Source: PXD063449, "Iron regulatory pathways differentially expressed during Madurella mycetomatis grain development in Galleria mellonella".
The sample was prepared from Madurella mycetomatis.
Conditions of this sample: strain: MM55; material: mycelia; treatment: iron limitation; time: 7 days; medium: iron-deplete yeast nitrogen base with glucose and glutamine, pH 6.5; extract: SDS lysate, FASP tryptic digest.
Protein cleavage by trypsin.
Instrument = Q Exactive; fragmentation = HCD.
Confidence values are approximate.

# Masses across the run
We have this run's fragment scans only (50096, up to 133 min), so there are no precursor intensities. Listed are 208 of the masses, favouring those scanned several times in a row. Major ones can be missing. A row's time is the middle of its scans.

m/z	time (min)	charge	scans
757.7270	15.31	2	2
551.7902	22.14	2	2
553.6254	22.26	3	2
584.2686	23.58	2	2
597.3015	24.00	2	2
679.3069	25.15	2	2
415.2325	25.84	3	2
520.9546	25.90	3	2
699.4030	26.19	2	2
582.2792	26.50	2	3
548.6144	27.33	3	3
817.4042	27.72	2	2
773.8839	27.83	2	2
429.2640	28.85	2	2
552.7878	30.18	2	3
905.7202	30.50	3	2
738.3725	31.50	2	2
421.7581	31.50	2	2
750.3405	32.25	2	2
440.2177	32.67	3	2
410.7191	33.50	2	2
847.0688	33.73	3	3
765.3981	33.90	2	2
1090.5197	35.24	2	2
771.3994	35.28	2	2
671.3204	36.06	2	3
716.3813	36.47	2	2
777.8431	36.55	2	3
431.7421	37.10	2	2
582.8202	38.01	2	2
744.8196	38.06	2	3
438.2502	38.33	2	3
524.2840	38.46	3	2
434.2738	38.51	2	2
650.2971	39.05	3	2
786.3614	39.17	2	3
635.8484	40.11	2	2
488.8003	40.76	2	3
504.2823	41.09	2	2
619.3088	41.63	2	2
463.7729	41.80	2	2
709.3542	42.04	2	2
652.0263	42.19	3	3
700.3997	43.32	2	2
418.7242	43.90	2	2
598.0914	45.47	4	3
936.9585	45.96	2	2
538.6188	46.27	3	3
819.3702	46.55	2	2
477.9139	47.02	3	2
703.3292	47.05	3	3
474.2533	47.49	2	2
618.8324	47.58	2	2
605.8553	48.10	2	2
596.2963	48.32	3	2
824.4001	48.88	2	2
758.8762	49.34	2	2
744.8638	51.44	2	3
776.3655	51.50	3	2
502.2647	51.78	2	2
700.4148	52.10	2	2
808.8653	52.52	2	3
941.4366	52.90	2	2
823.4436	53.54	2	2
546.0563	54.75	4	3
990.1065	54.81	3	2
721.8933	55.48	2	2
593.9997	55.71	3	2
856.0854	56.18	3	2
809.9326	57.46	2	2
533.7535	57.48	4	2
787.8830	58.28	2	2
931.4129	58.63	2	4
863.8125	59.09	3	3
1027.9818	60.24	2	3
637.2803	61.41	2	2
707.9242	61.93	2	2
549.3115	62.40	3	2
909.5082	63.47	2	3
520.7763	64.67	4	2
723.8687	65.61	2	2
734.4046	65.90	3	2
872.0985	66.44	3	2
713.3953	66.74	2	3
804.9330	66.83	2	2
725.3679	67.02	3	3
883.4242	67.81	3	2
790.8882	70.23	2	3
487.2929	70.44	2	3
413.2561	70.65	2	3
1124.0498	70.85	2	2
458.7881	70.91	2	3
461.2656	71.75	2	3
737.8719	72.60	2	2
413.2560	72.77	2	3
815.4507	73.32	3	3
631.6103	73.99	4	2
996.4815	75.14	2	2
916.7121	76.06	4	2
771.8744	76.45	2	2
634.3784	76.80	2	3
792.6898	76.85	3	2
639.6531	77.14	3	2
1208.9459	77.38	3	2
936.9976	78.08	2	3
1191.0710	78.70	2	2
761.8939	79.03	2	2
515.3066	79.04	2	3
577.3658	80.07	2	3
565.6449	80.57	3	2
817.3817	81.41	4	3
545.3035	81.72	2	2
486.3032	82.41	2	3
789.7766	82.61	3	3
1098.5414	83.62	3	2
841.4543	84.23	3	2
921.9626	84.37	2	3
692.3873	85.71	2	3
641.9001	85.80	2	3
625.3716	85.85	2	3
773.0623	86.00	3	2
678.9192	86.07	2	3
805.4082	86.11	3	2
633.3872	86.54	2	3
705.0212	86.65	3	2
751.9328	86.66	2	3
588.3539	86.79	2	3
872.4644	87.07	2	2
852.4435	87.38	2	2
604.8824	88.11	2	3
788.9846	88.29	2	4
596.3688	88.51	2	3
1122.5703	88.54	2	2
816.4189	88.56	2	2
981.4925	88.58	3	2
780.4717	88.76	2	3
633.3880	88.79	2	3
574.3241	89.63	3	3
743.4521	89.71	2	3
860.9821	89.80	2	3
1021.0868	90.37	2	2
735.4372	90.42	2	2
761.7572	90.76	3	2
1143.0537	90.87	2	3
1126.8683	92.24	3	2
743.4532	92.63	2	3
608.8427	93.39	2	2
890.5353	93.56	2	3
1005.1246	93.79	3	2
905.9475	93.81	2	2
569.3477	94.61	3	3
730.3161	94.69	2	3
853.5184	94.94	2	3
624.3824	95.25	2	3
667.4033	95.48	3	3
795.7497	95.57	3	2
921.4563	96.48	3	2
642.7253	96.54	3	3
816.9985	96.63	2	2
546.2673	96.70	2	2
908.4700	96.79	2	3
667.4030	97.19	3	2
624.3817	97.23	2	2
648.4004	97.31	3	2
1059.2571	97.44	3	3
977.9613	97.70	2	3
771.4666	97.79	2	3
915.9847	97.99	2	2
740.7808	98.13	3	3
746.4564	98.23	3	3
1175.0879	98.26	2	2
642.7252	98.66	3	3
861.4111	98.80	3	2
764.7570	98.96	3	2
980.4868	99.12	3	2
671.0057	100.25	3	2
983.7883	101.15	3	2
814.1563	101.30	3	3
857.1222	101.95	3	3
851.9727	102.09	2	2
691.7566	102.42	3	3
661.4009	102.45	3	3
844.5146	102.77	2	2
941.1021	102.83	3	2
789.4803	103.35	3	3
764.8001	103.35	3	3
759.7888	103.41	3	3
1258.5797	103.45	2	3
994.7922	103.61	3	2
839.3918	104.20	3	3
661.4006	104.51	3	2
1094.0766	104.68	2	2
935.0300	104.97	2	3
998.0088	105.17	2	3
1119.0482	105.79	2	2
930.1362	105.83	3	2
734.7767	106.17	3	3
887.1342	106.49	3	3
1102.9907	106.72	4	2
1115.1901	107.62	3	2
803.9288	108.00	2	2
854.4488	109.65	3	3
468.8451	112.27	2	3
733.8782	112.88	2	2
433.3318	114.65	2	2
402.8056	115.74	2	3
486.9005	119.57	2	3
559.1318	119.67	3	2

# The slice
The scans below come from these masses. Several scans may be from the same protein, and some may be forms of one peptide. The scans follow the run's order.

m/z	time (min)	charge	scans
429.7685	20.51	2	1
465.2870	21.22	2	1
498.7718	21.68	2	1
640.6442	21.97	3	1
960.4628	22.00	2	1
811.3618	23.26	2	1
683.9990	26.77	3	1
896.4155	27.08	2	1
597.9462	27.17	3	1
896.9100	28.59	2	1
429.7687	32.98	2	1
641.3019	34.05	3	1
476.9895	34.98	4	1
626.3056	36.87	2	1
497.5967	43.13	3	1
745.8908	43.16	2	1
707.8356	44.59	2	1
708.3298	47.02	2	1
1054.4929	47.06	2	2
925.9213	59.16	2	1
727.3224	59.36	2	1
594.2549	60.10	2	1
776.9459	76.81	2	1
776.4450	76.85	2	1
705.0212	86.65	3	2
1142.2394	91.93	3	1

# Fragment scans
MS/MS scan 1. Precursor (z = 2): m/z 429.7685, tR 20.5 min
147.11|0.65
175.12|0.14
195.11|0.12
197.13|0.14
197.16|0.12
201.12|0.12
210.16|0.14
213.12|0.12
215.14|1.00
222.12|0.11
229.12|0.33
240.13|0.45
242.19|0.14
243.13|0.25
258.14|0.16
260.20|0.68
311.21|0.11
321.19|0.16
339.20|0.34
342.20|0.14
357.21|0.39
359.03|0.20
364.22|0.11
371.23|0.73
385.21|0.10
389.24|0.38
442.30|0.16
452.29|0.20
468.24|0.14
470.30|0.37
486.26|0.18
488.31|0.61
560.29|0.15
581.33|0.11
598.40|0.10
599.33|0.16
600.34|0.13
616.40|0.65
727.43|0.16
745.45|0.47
Annotated peaks:
  147.11 y1 +K
  260.20 y2 +L
  389.24 y3 +E
  488.31 y4 +V
  616.40 y5 +K
  745.45 y6 +E
  243.13 b2 +LE
  371.23 b3 +K
  470.30 b4 +V
  242.19 y2-18
  727.43 y6-18
  364.22 y6-18^2
  452.29 b4-18
  581.33 b5-18
  215.14 a2
  442.30 a4
  201.12 internal VE-28
  229.12 internal VE
  240.13 internal EK-18
  258.14 internal EK
  339.20 internal EKV-18
  342.20 internal VEL
  357.21 internal EKV
  486.26 internal EKVE
Top candidate: LEKVELK (prob. 0.99)

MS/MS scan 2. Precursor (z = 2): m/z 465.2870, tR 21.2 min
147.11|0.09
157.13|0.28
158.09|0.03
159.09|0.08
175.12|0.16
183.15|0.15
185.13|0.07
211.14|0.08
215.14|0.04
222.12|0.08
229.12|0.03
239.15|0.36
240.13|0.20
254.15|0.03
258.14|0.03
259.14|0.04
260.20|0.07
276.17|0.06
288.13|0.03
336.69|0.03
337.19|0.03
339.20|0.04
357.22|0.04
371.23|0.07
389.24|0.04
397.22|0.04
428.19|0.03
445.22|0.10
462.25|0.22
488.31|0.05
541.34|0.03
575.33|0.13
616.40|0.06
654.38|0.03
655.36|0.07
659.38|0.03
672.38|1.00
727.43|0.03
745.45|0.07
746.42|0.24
Relative to scan 1, this peptide measures about 71.04 Da heavier. Recurring here: scan 1's y1, y2, y3, y4, y5 and y6. Moved by the same mass: scan 1's b4 to 541.34 (b5 here).
Annotated peaks:
  147.11 y1 +K
  260.20 y2 +L
  389.24 y3 +E
  488.31 y4 +V
  616.40 y5 +K
  745.45 y6 +E
  185.13 b2 +AL
  541.34 b5 +EKV
  371.23 y3-18
  727.43 y6-18
  157.13 a2
  339.20 internal EKV-18
  357.22 internal EKV
Top candidate: ALEKVELK (prob. 0.99)

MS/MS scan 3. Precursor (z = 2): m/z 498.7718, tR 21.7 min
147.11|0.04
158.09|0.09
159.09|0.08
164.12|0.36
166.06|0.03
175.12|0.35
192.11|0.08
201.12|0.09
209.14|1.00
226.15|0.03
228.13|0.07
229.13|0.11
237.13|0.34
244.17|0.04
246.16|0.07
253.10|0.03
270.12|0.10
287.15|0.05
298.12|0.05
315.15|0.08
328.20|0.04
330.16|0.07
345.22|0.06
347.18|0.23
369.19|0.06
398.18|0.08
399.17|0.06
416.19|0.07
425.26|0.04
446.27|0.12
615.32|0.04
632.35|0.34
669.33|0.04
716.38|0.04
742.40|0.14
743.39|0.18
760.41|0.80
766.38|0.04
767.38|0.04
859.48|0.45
Annotated peaks:
  175.12 y1 +R
  246.16 y2 +A
  345.22 y3 +V
  446.27 y4 +T
  632.35 y5 +W
  760.41 y6 +Q
  859.48 y7 +V
  237.13 b2 +HV
  158.09 y1-17
  229.13 y2-17
  328.20 y3-17
  615.32 y5-17
  742.40 y6-18
  347.18 b3-18
  209.14 a2
  201.12 internal TV
  228.13 internal VQ
  287.15 internal QW-28
  315.15 internal QW
  398.18 internal QWT-18
  416.19 internal QWT
  159.09 imm W
Top candidate: HVQWTVAR (prob. 0.99)

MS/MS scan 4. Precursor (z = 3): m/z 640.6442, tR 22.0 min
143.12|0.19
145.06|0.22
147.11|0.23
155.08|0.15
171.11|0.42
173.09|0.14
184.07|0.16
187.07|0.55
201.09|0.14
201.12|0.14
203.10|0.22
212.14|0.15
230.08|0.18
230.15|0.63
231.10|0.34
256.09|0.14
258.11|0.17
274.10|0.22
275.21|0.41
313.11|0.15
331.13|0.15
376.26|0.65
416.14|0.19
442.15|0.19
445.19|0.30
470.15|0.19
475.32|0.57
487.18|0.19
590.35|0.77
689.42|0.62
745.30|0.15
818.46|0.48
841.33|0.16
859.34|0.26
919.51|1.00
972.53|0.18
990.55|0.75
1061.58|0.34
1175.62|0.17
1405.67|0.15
Annotated peaks:
  147.11 y1 +K
  275.21 y2 +K
  376.26 y3 +T
  475.32 y4 +V
  590.35 y5 +D
  689.42 y6 +V
  818.46 y7 +E
  919.51 y8 +T
  990.55 y9 +A
  1061.58 y10 +A
  1175.62 y11 +N
  1405.67 y13 +DD
  171.11 b2 +IG
  745.30 b8
  859.34 b9 +N
  972.53 y9-18
  841.33 b9-18
  143.12 a2
  230.15 a3
  145.06 internal GS
  155.08 internal AT-18
  173.09 internal AT
  187.07 internal GE
  201.09 internal EA
  201.12 internal VT
  203.10 internal TE-28
  230.08 internal DN
  231.10 internal TE
  256.09 internal SGE-18
  258.11 internal GEA
  274.10 internal SGE
  331.13 internal GSGE
  416.14 internal ADDN
  445.19 internal TEVD
Top candidate: IGSGEADDNAATEVDVTKK (prob. 0.99)

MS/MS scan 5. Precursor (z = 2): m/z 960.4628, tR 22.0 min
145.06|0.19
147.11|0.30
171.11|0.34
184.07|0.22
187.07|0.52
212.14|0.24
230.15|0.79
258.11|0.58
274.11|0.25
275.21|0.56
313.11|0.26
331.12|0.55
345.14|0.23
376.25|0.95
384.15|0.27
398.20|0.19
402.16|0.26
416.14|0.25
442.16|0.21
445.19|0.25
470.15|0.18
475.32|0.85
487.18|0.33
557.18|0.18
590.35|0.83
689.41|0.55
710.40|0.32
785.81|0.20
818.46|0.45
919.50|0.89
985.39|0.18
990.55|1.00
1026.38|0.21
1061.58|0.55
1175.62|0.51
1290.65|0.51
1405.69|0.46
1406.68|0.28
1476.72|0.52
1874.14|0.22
The same neutral mass as scan 4, in a different charge state and at about the same time. The peaks in common include scan 4's y5, y6, y7, y8, y9, y10, y11 and y13.
Annotated peaks:
  147.11 y1 +K
  275.21 y2 +K
  376.25 y3 +T
  475.32 y4 +V
  590.35 y5 +D
  689.41 y6 +V
  818.46 y7 +E
  919.50 y8 +T
  990.55 y9 +A
  1061.58 y10 +A
  1175.62 y11 +N
  1290.65 y12 +D
  1405.69 y13 +D
  1476.72 y14 +A
  171.11 b2 +IG
  230.15 a3
  145.06 internal GS
  187.07 internal GE
  258.11 internal GEA
  274.11 internal SGE
  331.12 internal GSGE
  345.14 internal SGEA
  416.14 internal ADDN
  445.19 internal TEVD
Top candidate: IGSGEADDNAATEVDVTKK (prob. 0.99)

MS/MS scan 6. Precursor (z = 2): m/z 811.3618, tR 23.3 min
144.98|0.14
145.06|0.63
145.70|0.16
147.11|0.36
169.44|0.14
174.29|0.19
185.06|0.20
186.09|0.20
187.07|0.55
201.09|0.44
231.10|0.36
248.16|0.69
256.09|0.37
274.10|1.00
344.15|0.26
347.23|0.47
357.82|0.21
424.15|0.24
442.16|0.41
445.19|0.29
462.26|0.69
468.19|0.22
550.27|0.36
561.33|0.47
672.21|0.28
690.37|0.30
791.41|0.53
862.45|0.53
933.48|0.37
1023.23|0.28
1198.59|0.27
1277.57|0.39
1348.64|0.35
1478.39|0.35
Annotated peaks:
  147.11 y1 +K
  248.16 y2 +T
  347.23 y3 +V
  462.26 y4 +D
  561.33 y5 +V
  690.37 y6 +E
  791.41 y7 +T
  862.45 y8 +A
  933.48 y9 +A
  1277.57 y12 +DDN
  145.06 b2 +SG
  274.10 b3 +E
  256.09 b3-18
  442.16 b5-18
  672.21 b7-17
  186.09 internal NA
  187.07 internal GE
  201.09 internal EA
  231.10 internal TE
  344.15 internal EVD
  445.19 internal TEVD
Top candidate: SGEADDNAATEVDVTK (prob. 0.99)

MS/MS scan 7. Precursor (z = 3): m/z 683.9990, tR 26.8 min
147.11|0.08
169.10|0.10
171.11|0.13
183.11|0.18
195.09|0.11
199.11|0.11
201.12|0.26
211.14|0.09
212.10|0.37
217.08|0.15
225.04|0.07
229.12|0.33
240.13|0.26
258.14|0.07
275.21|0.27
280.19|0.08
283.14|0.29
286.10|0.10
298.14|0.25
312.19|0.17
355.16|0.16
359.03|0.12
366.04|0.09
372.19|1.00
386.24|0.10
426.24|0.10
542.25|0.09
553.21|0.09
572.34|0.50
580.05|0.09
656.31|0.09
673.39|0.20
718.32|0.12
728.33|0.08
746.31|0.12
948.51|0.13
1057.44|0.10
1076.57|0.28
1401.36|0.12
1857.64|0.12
Annotated peaks:
  147.11 y1 +K
  275.21 y2 +K
  572.34 y5 +PAE
  673.39 y6 +T
  948.51 y8 +FQ
  1076.57 y10 +GA
  229.12 b2 +ID
  386.24 y3-18
  201.12 a2
  298.14 internal PAE
Top candidate: IDTSSEFGHGAFQTPAEKK (prob. 0.90)

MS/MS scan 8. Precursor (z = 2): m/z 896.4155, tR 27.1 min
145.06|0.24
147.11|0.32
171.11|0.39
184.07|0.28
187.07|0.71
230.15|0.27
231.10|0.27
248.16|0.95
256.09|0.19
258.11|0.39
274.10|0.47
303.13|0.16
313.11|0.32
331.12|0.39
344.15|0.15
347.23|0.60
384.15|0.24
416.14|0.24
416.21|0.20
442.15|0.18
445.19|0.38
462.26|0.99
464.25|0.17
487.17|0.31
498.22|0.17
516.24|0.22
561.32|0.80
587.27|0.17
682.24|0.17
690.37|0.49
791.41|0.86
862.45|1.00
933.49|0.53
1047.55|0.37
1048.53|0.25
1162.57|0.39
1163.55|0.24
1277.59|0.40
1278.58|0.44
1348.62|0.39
Relative to scan 4, the neutral mass is about 128.09 Da lighter. Recurring here: scan 4's b2 and y1. Moved by the same mass: that scan's y3 to 248.16 (y2 here), y4 to 347.23 (y3 here), y5 to 462.26 (y4 here), y6 to 561.32 (y5 here), y7 to 690.37 (y6 here).
Annotated peaks:
  147.11 y1 +K
  248.16 y2 +T
  347.23 y3 +V
  462.26 y4 +D
  561.32 y5 +V
  690.37 y6 +E
  791.41 y7 +T
  862.45 y8 +A
  933.49 y9 +A
  1277.59 y12 +DDN
  1348.62 y13 +A
  171.11 b2 +IG
  230.15 a3
  145.06 internal GS
  187.07 internal GE
  231.10 internal TE
  256.09 internal SGE-18
  258.11 internal GEA
  274.10 internal SGE
  331.12 internal GSGE
  344.15 internal EVD
  416.14 internal ADDN
  445.19 internal TEVD
Top candidate: IGSGEADDNAATEVDVTK (prob. 0.99)

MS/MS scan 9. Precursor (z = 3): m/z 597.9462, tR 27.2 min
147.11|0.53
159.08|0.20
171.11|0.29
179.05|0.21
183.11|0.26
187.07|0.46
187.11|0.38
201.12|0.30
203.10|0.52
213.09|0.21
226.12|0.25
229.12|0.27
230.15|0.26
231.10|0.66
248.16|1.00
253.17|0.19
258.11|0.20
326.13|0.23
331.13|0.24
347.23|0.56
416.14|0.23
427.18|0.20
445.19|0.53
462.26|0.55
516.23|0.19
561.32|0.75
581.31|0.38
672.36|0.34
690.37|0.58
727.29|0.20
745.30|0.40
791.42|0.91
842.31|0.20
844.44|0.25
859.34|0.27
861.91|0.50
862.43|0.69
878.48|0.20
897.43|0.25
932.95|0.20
The same neutral mass as scan 8, in a different charge state and at about the same time. Recurring here: that scan's b2, y1, y2, y3, y4, y5, y6 and y7.
Annotated peaks:
  147.11 y1 +K
  248.16 y2 +T
  347.23 y3 +V
  462.26 y4 +D
  561.32 y5 +V
  690.37 y6 +E
  791.42 y7 +T
  171.11 b2 +IG
  745.30 b8
  859.34 b9 +N
  672.36 y6-18
  844.44 y8-18
  727.29 b8-18
  842.31 b9-17
  230.15 a3
  159.08 internal GE-28
  183.11 internal VT-18
  187.07 internal GE
  201.12 internal VT
  203.10 internal TE-28
  213.09 internal TE-18
  229.12 internal EV
  231.10 internal TE
  258.11 internal GEA
  331.13 internal GSGE
  416.14 internal ADDN
  445.19 internal TEVD
Top candidate: IGSGEADDNAATEVDVTK (prob. 0.99)

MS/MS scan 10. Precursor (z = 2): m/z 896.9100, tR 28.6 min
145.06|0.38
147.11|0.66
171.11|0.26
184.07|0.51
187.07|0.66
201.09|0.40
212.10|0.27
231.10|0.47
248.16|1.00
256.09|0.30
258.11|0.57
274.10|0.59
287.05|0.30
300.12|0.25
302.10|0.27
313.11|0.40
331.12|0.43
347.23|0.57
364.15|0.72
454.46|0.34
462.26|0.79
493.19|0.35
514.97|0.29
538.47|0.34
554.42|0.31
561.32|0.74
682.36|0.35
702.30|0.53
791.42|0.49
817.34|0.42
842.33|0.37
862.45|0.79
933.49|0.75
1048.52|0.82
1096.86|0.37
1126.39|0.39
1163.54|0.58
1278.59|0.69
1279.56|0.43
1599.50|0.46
Compared with scan 9, this peptide measures about 0.99 Da heavier. The peaks in common include that scan's b2, y1, y2, y3, y4, y5 and y7.
Annotated peaks:
  147.11 y1 +K
  248.16 y2 +T
  347.23 y3 +V
  462.26 y4 +D
  561.32 y5 +V
  791.42 y7 +TE
  862.45 y8 +A
  933.49 y9 +A
  1048.52 y10 +N[Deamidated]
  1163.54 y11 +D
  171.11 b2 +IG
  145.06 internal GS
  187.07 internal GE
  201.09 internal EA
  231.10 internal TE
  256.09 internal SGE-18
  258.11 internal GEA
  274.10 internal SGE
  302.10 internal ADD
  331.12 internal GSGE
Top candidate: IGSGEADDN[Deamidated]AATEVDVTK (prob. 0.99)

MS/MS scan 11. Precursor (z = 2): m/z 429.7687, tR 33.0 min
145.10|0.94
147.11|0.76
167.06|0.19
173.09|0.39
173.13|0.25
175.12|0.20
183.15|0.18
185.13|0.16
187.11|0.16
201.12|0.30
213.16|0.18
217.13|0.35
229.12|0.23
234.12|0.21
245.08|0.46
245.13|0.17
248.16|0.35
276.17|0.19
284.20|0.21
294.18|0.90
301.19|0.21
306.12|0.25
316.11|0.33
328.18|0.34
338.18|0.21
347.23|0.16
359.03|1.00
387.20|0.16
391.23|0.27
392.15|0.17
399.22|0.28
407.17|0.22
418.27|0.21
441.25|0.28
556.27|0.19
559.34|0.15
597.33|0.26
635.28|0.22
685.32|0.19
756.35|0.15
Annotated peaks:
  147.11 y1 +K
  248.16 y2 +T
  347.23 y3 +V
  418.27 y4 +A
  229.12 b2 +ID
  328.18 b3 +V
  201.12 a2
Top candidate: IDVIAVTK (prob. 0.99)

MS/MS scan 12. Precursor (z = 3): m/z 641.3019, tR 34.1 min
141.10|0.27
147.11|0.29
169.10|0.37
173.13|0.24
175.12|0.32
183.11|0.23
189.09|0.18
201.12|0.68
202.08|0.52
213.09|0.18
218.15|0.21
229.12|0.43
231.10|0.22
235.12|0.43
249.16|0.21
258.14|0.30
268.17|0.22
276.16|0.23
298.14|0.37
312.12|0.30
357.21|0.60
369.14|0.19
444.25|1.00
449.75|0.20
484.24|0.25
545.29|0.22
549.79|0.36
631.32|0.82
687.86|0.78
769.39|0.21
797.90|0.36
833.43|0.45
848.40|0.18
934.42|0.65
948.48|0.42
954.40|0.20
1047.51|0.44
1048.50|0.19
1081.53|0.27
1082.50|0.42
Against scan 7, this peptide measures about 128.09 Da lighter. Recurring here: scan 7's b2 and y1. Shifted by that mass: scan 7's y5 to 444.25 (y4 here), y6 to 545.29 (y5 here), y10 to 948.48 (y9 here).
Annotated peaks:
  147.11 y1 +K
  276.16 y2 +E
  444.25 y4 +PA
  545.29 y5 +T
  948.48 y9
  229.12 b2 +ID
  258.14 y2-18
  201.12 a2
  298.14 internal PAE
Top candidate: IDTSSEFGHGAFQTPAEK (prob. 0.90)

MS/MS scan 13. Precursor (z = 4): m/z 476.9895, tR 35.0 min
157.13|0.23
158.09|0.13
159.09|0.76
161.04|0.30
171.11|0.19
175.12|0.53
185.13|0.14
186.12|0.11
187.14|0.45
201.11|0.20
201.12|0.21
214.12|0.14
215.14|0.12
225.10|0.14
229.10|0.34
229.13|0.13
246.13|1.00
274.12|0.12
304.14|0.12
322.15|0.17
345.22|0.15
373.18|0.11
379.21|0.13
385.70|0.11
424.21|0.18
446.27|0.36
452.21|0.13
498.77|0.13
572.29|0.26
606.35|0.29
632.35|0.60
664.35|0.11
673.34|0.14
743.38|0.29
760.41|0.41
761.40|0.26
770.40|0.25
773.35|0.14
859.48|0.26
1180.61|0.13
Compared with scan 3, this peptide measures about 908.40 Da heavier. The peaks in common include that scan's y1, y3, y4, y5, y6 and y7.
Annotated peaks:
  175.12 y1 +R
  345.22 y3 +VA
  446.27 y4 +T
  632.35 y5 +W
  760.41 y6 +Q
  859.48 y7 +V
  498.77 y8^2 +H
  1180.61 y10 +PS
  274.12 b2 +C[Carbamidomethyl]I
  158.09 y1-17
  229.13 y2-17
  743.38 y6-17
  246.13 a2
  171.11 internal IG
  201.12 internal TV
  225.10 internal SH
  304.14 internal HPS-18
  322.15 internal HPS
  159.09 imm W
Top candidate: C[Carbamidomethyl]IGAWHPSHVQWTVAR (prob. 0.99)

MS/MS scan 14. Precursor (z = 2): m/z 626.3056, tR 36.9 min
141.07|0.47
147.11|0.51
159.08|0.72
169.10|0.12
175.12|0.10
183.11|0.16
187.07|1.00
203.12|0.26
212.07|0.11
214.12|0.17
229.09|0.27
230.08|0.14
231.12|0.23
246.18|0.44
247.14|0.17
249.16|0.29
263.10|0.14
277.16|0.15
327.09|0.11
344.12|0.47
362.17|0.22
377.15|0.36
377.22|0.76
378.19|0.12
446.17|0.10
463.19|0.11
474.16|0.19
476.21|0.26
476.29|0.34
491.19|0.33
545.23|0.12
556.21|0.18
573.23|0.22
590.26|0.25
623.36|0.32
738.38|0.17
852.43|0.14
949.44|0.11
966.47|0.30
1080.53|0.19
Annotated peaks:
  147.11 y1 +K
  246.18 y2 +V
  377.22 y3 +M
  476.29 y4 +V
  623.36 y5 +F
  738.38 y6 +D
  852.43 y7 +N
  966.47 y8 +N
  187.07 b2 +GE
  949.44 y8-17
  159.08 a2
  203.12 internal VM-28
  214.12 internal VN
  229.09 internal NN
  230.08 internal ND
  231.12 internal VM
  247.14 internal FV
  263.10 internal DF
  344.12 internal NND
  362.17 internal DFV
  377.15 internal NDF
  378.19 internal FVM
  476.21 internal NDFV
  491.19 internal NNDF
Top candidate: GEVNNDFVMVK (prob. 0.99)

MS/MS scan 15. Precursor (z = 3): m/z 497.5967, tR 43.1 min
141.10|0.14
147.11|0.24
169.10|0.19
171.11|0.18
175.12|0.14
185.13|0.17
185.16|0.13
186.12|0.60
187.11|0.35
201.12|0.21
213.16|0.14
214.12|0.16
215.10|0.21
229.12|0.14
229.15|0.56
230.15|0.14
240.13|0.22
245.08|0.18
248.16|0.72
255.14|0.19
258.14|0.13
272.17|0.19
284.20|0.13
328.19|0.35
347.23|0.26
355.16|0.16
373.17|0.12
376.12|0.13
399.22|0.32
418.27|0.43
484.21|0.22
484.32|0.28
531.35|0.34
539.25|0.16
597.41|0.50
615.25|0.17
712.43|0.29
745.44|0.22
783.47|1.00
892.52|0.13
Relative to scan 11, this peptide measures about 632.25 Da heavier. Recurring here: that scan's y1, y2, y3 and y4.
Annotated peaks:
  147.11 y1 +K
  248.16 y2 +T
  347.23 y3 +V
  418.27 y4 +A
  531.35 y5 +I
  745.44 y7 +DV
  258.14 b2 +EK
  373.17 b3 +D
  201.12 y4-17^2
  240.13 b2-18
  355.16 b3-18
  484.21 b4-18
  615.25 b5-18
  230.15 a2
  284.20 internal VIA
  328.19 internal IDV
  376.12 internal DEM
  399.22 internal DVIA
Top candidate: EKDEMIDVIAVTK (prob. 0.99)

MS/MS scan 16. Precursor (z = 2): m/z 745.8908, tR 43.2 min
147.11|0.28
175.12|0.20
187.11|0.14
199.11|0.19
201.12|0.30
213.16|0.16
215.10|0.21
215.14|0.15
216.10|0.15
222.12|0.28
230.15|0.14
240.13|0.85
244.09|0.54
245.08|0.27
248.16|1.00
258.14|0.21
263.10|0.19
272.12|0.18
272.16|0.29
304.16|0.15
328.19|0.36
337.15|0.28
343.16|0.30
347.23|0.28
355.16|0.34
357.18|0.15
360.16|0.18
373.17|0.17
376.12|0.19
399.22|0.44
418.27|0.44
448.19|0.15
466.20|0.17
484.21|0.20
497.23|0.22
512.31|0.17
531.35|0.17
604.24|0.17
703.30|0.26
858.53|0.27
The same neutral mass as scan 15, at another charge and at about the same time. The peaks in common include that scan's b2, b3, y1, y2, y3, y4 and y5.
Annotated peaks:
  147.11 y1 +K
  248.16 y2 +T
  347.23 y3 +V
  418.27 y4 +A
  531.35 y5 +I
  858.53 y8 +IDV
  258.14 b2 +EK
  373.17 b3 +D
  240.13 b2-18
  355.16 b3-18
  484.21 b4-18
  230.15 a2
  187.11 internal DV-28
  201.12 internal VT
  213.16 internal VI
  215.10 internal DV
  245.08 internal DE
  272.16 internal AVT
  328.19 internal IDV
  360.16 internal MID
  376.12 internal DEM
  399.22 internal DVIA
Top candidate: EKDEMIDVIAVTK (prob. 0.99)

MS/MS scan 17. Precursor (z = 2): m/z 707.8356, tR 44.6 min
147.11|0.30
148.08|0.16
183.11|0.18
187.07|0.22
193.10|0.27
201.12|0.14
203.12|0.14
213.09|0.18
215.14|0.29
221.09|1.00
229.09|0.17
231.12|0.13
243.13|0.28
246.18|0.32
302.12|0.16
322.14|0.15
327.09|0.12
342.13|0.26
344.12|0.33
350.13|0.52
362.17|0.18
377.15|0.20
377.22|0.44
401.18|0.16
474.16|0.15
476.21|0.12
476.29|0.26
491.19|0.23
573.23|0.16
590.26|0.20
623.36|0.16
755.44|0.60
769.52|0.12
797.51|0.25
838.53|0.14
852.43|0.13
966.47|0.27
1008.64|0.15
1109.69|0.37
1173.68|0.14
Relative to scan 14, the neutral mass is about 163.06 Da heavier. Recurring here: that scan's y1, y2, y3, y4, y5, y7 and y8. Shifted by that mass: that scan's b2 to 350.13 (b3 here).
Annotated peaks:
  147.11 y1 +K
  246.18 y2 +V
  377.22 y3 +M
  476.29 y4 +V
  623.36 y5 +F
  852.43 y7 +ND
  966.47 y8 +N
  221.09 b2 +YG
  350.13 b3 +E
  193.10 a2
  322.14 a3
  344.12 internal NND
  362.17 internal DFV
  377.15 internal NDF
  476.21 internal NDFV
  491.19 internal NNDF
Top candidate: YGEVNNDFVMVK (prob. 0.99)

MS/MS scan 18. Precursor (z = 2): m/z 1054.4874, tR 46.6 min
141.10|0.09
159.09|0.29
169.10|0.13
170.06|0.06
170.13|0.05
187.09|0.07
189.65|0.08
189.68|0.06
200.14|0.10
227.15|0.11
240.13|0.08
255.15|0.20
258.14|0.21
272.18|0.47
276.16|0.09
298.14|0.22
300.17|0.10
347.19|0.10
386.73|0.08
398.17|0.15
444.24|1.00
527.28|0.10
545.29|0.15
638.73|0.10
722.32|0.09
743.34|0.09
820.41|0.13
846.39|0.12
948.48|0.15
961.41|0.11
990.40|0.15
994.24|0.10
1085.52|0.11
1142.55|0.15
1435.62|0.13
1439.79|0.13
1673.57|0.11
Against scan 12, this peptide measures about 186.08 Da heavier. The peaks in common include scan 12's y2, y4, y5 and y9.
Annotated peaks:
  276.16 y2 +EK
  347.19 y3 +A
  444.24 y4 +P
  545.29 y5 +T
  820.41 y7 +FQ
  948.48 y9 +GA
  1085.52 y10 +H
  1142.55 y11 +G
  300.17 b2 +WI
  1435.62 b13
  258.14 y2-18
  527.28 y5-18
  272.18 a2
  141.10 internal PA-28
  169.10 internal PA
  298.14 internal PAE
  159.09 imm W
Top candidate: WIDTSSEFGHGAFQTPAEK (prob. 0.99)

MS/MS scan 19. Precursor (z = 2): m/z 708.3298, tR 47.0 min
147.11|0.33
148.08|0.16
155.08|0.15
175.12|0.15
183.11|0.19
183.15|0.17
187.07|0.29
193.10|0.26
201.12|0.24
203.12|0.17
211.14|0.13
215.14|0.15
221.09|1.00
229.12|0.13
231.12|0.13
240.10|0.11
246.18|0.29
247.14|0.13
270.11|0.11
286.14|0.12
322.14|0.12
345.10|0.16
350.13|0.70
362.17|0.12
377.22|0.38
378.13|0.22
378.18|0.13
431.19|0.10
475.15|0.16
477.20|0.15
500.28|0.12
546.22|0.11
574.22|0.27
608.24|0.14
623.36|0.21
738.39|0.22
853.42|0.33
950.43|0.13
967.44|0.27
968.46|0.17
Relative to scan 17, this peptide measures about 0.99 Da heavier. Shared peaks include scan 17's b2, b3, y1, y2, y3 and y5. Moved by the same mass: that scan's y7 to 853.42.
Annotated peaks:
  147.11 y1 +K
  246.18 y2 +V
  377.22 y3 +M
  623.36 y5 +FV
  738.39 y6 +D
  853.42 y7 +N[Deamidated]
  221.09 b2 +YG
  350.13 b3 +E
  950.43 y8-17
  431.19 b4-18
  546.22 b5-17
  193.10 a2
  322.14 a3
  187.07 internal GE
  201.12 internal EV-28
  203.12 internal VM-28
  229.12 internal EV
  231.12 internal VM
  247.14 internal FV
  286.14 internal GEV
  345.10 internal NN[Deamidated]D
  362.17 internal DFV
  378.13 internal N[Deamidated]DF
  378.18 internal FVM
  477.20 internal N[Deamidated]DFV
Top candidate: YGEVNN[Deamidated]DFVMVK (prob. 0.98)

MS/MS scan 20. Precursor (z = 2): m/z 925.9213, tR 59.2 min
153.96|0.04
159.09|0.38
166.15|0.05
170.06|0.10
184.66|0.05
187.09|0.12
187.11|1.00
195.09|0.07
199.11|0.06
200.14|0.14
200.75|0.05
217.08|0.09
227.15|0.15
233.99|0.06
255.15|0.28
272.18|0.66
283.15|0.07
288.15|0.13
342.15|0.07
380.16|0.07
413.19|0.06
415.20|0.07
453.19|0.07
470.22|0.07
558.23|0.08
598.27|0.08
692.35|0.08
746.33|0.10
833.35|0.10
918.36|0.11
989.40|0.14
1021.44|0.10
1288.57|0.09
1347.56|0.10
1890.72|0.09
Annotated peaks:
  187.11 y2 +PA
  288.15 y3 +T
  415.20 b3 +WID
  1288.57 b12
  272.18 a2
  195.09 internal GH
  199.11 internal TP
  217.08 internal DT
  413.19 internal HGAF
  159.09 imm W
Top candidate: WIDTSSEFGHGAFQTPA (prob. 0.85) / another sequence or form (prob. 0.15)

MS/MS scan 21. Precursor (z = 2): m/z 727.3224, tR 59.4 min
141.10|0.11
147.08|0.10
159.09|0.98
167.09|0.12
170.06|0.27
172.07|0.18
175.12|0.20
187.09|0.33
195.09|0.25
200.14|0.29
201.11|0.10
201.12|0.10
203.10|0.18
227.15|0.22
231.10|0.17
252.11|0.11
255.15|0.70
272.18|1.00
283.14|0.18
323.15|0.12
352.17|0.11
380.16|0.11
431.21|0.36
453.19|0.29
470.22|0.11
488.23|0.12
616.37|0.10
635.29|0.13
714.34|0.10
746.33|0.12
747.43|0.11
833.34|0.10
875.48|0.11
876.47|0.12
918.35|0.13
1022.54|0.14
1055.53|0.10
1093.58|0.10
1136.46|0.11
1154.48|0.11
Annotated peaks:
  431.21 y4
  488.23 y5 +G
  635.29 y6 +F
  1154.48 y11
  746.33 y7-18
  833.34 y8-18
  1136.46 y11-18
  272.18 a2
  252.11 internal GHG
  323.15 internal GHGA
  159.09 imm W
Top candidate: WIDTSSEFGHGAF (prob. 0.90)

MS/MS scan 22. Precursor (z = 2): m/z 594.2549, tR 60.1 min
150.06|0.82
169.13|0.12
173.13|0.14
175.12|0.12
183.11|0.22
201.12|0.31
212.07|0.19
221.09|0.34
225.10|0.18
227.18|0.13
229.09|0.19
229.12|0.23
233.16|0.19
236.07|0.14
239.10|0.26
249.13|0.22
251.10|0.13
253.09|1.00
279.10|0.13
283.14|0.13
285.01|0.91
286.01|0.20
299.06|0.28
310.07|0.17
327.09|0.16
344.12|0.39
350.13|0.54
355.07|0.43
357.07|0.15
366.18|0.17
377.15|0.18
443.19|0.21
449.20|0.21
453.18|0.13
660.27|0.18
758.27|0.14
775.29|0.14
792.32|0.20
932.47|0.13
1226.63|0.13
Against scan 17, this peptide measures about 227.16 Da lighter. Recurring here: scan 17's b2 and b3. Moved by the same mass: that scan's y3 to 150.06 (y1 here), y4 to 249.13 (y2 here).
Annotated peaks:
  150.06 y1 +M
  249.13 y2 +V
  221.09 b2 +YG
  350.13 b3 +E
  449.20 b4 +V
  792.32 b7 +NND
  660.27 b6-17
  775.29 b7-17
  344.12 internal NND
  377.15 internal NDF
  443.19 internal VNND
Top candidate: YGEVNNDFVM (prob. 0.99)

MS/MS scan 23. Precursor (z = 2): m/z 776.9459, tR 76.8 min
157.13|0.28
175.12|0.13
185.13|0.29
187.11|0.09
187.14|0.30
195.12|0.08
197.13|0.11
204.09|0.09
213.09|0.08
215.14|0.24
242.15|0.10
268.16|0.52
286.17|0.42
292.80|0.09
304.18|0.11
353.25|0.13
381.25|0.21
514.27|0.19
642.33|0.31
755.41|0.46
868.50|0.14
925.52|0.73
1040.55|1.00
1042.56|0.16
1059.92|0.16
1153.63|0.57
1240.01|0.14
Annotated peaks:
  175.12 y1 +R
  514.27 y5
  642.33 y6 +Q
  755.41 y7 +I
  868.50 y8 +L
  925.52 y9 +G
  1040.55 y10 +D
  1153.63 y11 +L
  185.13 b2 +AL
  286.17 b3 +T
  268.16 b3-18
  381.25 b4-18
  157.13 a2
  187.14 internal LT-28
  197.13 internal LT-18
  215.14 internal LT
  242.15 internal IQ
Top candidate: ALTLLDGLIQNAGPR isolated at M+1 (prob. 0.99)

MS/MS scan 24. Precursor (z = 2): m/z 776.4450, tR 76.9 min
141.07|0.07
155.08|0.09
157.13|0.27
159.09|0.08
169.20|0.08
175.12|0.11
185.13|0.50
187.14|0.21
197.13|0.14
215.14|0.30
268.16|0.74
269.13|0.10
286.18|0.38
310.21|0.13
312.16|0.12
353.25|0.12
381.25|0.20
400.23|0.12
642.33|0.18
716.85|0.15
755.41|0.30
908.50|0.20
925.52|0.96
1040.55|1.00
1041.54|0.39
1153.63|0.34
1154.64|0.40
Annotated peaks:
  175.12 y1 +R
  400.23 y4 +AGP
  642.33 y6 +QN
  755.41 y7 +I
  925.52 y9 +GL
  1040.55 y10 +D
  1153.63 y11 +L
  185.13 b2 +AL
  286.18 b3 +T
  312.16 y3-17
  908.50 y9-17
  268.16 b3-18
  381.25 b4-18
  157.13 a2
  155.08 internal GP
  187.14 internal LT-28
  197.13 internal LT-18
  215.14 internal LT
Top candidate: ALTLLDGLIQNAGPR (prob. 0.99)

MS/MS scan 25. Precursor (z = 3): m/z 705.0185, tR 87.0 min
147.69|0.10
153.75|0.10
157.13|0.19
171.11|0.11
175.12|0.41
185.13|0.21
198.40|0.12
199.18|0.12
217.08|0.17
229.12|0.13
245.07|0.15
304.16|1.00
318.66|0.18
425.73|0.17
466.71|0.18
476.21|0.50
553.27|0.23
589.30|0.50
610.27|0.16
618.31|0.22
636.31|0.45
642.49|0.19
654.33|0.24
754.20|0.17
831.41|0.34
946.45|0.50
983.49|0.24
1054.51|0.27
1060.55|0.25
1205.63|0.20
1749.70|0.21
Annotated peaks:
  175.12 y1 +R
  304.16 y2 +E
  476.21 y4 +GD
  589.30 y5 +I
  831.41 y7 +EL
  946.45 y8 +D
  553.27 b6
  654.33 b7 +T
  983.49 b10 +LTD
  1054.51 b11 +A
  636.31 b7-18
  318.66 b7-18^2
  425.73 b9-18^2
  157.13 internal AL-28
  171.11 internal LG
  185.13 internal AL
  217.08 internal TD
  229.12 internal LD
  245.07 internal DE
Top candidate: HGSLGTTLTDALDELIGDER (prob. 0.99)

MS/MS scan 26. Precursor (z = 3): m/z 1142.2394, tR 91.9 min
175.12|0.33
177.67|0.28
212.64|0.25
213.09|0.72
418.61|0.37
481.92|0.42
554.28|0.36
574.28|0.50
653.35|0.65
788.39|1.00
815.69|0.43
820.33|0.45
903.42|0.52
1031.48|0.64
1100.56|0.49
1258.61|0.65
Annotated peaks:
  175.12 y1 +R
  788.39 y8
  903.42 y9 +D
  1031.48 y10 +Q
  1258.61 y12 +NL
  554.28 internal PDLVE
  653.35 internal PDLVEV
Top candidate: LTSEAIAEN[Deamidated]DLSGIPDLVEVVNLQDSGPTEAAR (prob. 0.30) / LTSEAIAENDLSGIPDLVEVVNLQDSGPTEAAR isolated at M+1 (prob. 0.30) / another sequence or form (prob. 0.40)
The 1 Da shift has two readings: isotope or deamidation.

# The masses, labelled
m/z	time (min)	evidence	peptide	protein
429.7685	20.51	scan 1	LEKVELK	Large ribosomal subunit protein uL3 (A0A175WGT8)
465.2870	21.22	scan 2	ALEKVELK	Large ribosomal subunit protein uL3 (A0A175WGT8)
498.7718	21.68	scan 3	HVQWTVAR	Large ribosomal subunit protein uL3 (A0A175WGT8)
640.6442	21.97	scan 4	IGSGEADDNAATEVDVTKK	Large ribosomal subunit protein uL3 (A0A175WGT8)
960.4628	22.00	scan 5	IGSGEADDNAATEVDVTKK	Large ribosomal subunit protein uL3 (A0A175WGT8)
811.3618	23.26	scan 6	SGEADDNAATEVDVTK	Large ribosomal subunit protein uL3 (A0A175WGT8)
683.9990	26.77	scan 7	IDTSSEFGHGAFQTPAEKK	Large ribosomal subunit protein uL3 (A0A175WGT8)
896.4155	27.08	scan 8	IGSGEADDNAATEVDVTK	Large ribosomal subunit protein uL3 (A0A175WGT8)
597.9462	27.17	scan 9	IGSGEADDNAATEVDVTK	Large ribosomal subunit protein uL3 (A0A175WGT8)
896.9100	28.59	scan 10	IGSGEADDN[Deamidated]AATEVDVTK	Large ribosomal subunit protein uL3 (A0A175WGT8)
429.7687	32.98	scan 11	IDVIAVTK	Large ribosomal subunit protein uL3 (A0A175WGT8)
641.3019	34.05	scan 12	IDTSSEFGHGAFQTPAEK	Large ribosomal subunit protein uL3 (A0A175WGT8)
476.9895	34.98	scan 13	C[Carbamidomethyl]IGAWHPSHVQWTVAR	Large ribosomal subunit protein uL3 (A0A175WGT8)
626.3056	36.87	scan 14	GEVNNDFVMVK	Large ribosomal subunit protein uL3 (A0A175WGT8)
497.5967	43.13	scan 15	EKDEMIDVIAVTK	Large ribosomal subunit protein uL3 (A0A175WGT8)
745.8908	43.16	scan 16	EKDEMIDVIAVTK	Large ribosomal subunit protein uL3 (A0A175WGT8)
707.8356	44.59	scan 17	YGEVNNDFVMVK	Large ribosomal subunit protein uL3 (A0A175WGT8)
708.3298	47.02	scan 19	YGEVNN[Deamidated]DFVMVK	Large ribosomal subunit protein uL3 (A0A175WGT8)
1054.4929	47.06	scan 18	WIDTSSEFGHGAFQTPAEK	Large ribosomal subunit protein uL3 (A0A175WGT8)
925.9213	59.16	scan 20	WIDTSSEFGHGAFQTPA	Large ribosomal subunit protein uL3 (A0A175WGT8)
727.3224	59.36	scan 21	WIDTSSEFGHGAF	Large ribosomal subunit protein uL3 (A0A175WGT8)
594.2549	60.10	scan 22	YGEVNNDFVM	Large ribosomal subunit protein uL3 (A0A175WGT8)
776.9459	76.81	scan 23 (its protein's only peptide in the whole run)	ALTLLDGLIQNAGPR isolated at M+1	Protein lsb5 (A0A150ASI5) (rests on one peptide)
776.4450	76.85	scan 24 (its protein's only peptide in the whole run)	ALTLLDGLIQNAGPR	Protein lsb5 (A0A150ASI5) (rests on one peptide)
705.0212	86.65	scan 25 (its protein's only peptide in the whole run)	HGSLGTTLTDALDELIGDER	Transcription initiation factor IIA subunit 2 (A0A150AS65) (rests on one peptide)
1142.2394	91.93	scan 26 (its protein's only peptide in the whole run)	LTSEAIAEN[Deamidated]DLSGIPDLVEVVNLQDSGPTEAAR (only a guess)	Protein lsb5 (A0A150ASI5), if the peptide is right (rests on one peptide)

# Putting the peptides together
- Scans 1, 2, 3, 4, 5, 6, 7, 8, 9, 10, 11, 12, 13, 14, 15, 16, 17, 18, 19, 20, 21 and 22: 17 peptides of Large ribosomal subunit protein uL3 (MMYC01_200726, A0A175WGT8). These scans cover residues 211-223, 252-267, 286-304, 315-326 and 351-378 of its 392 residues.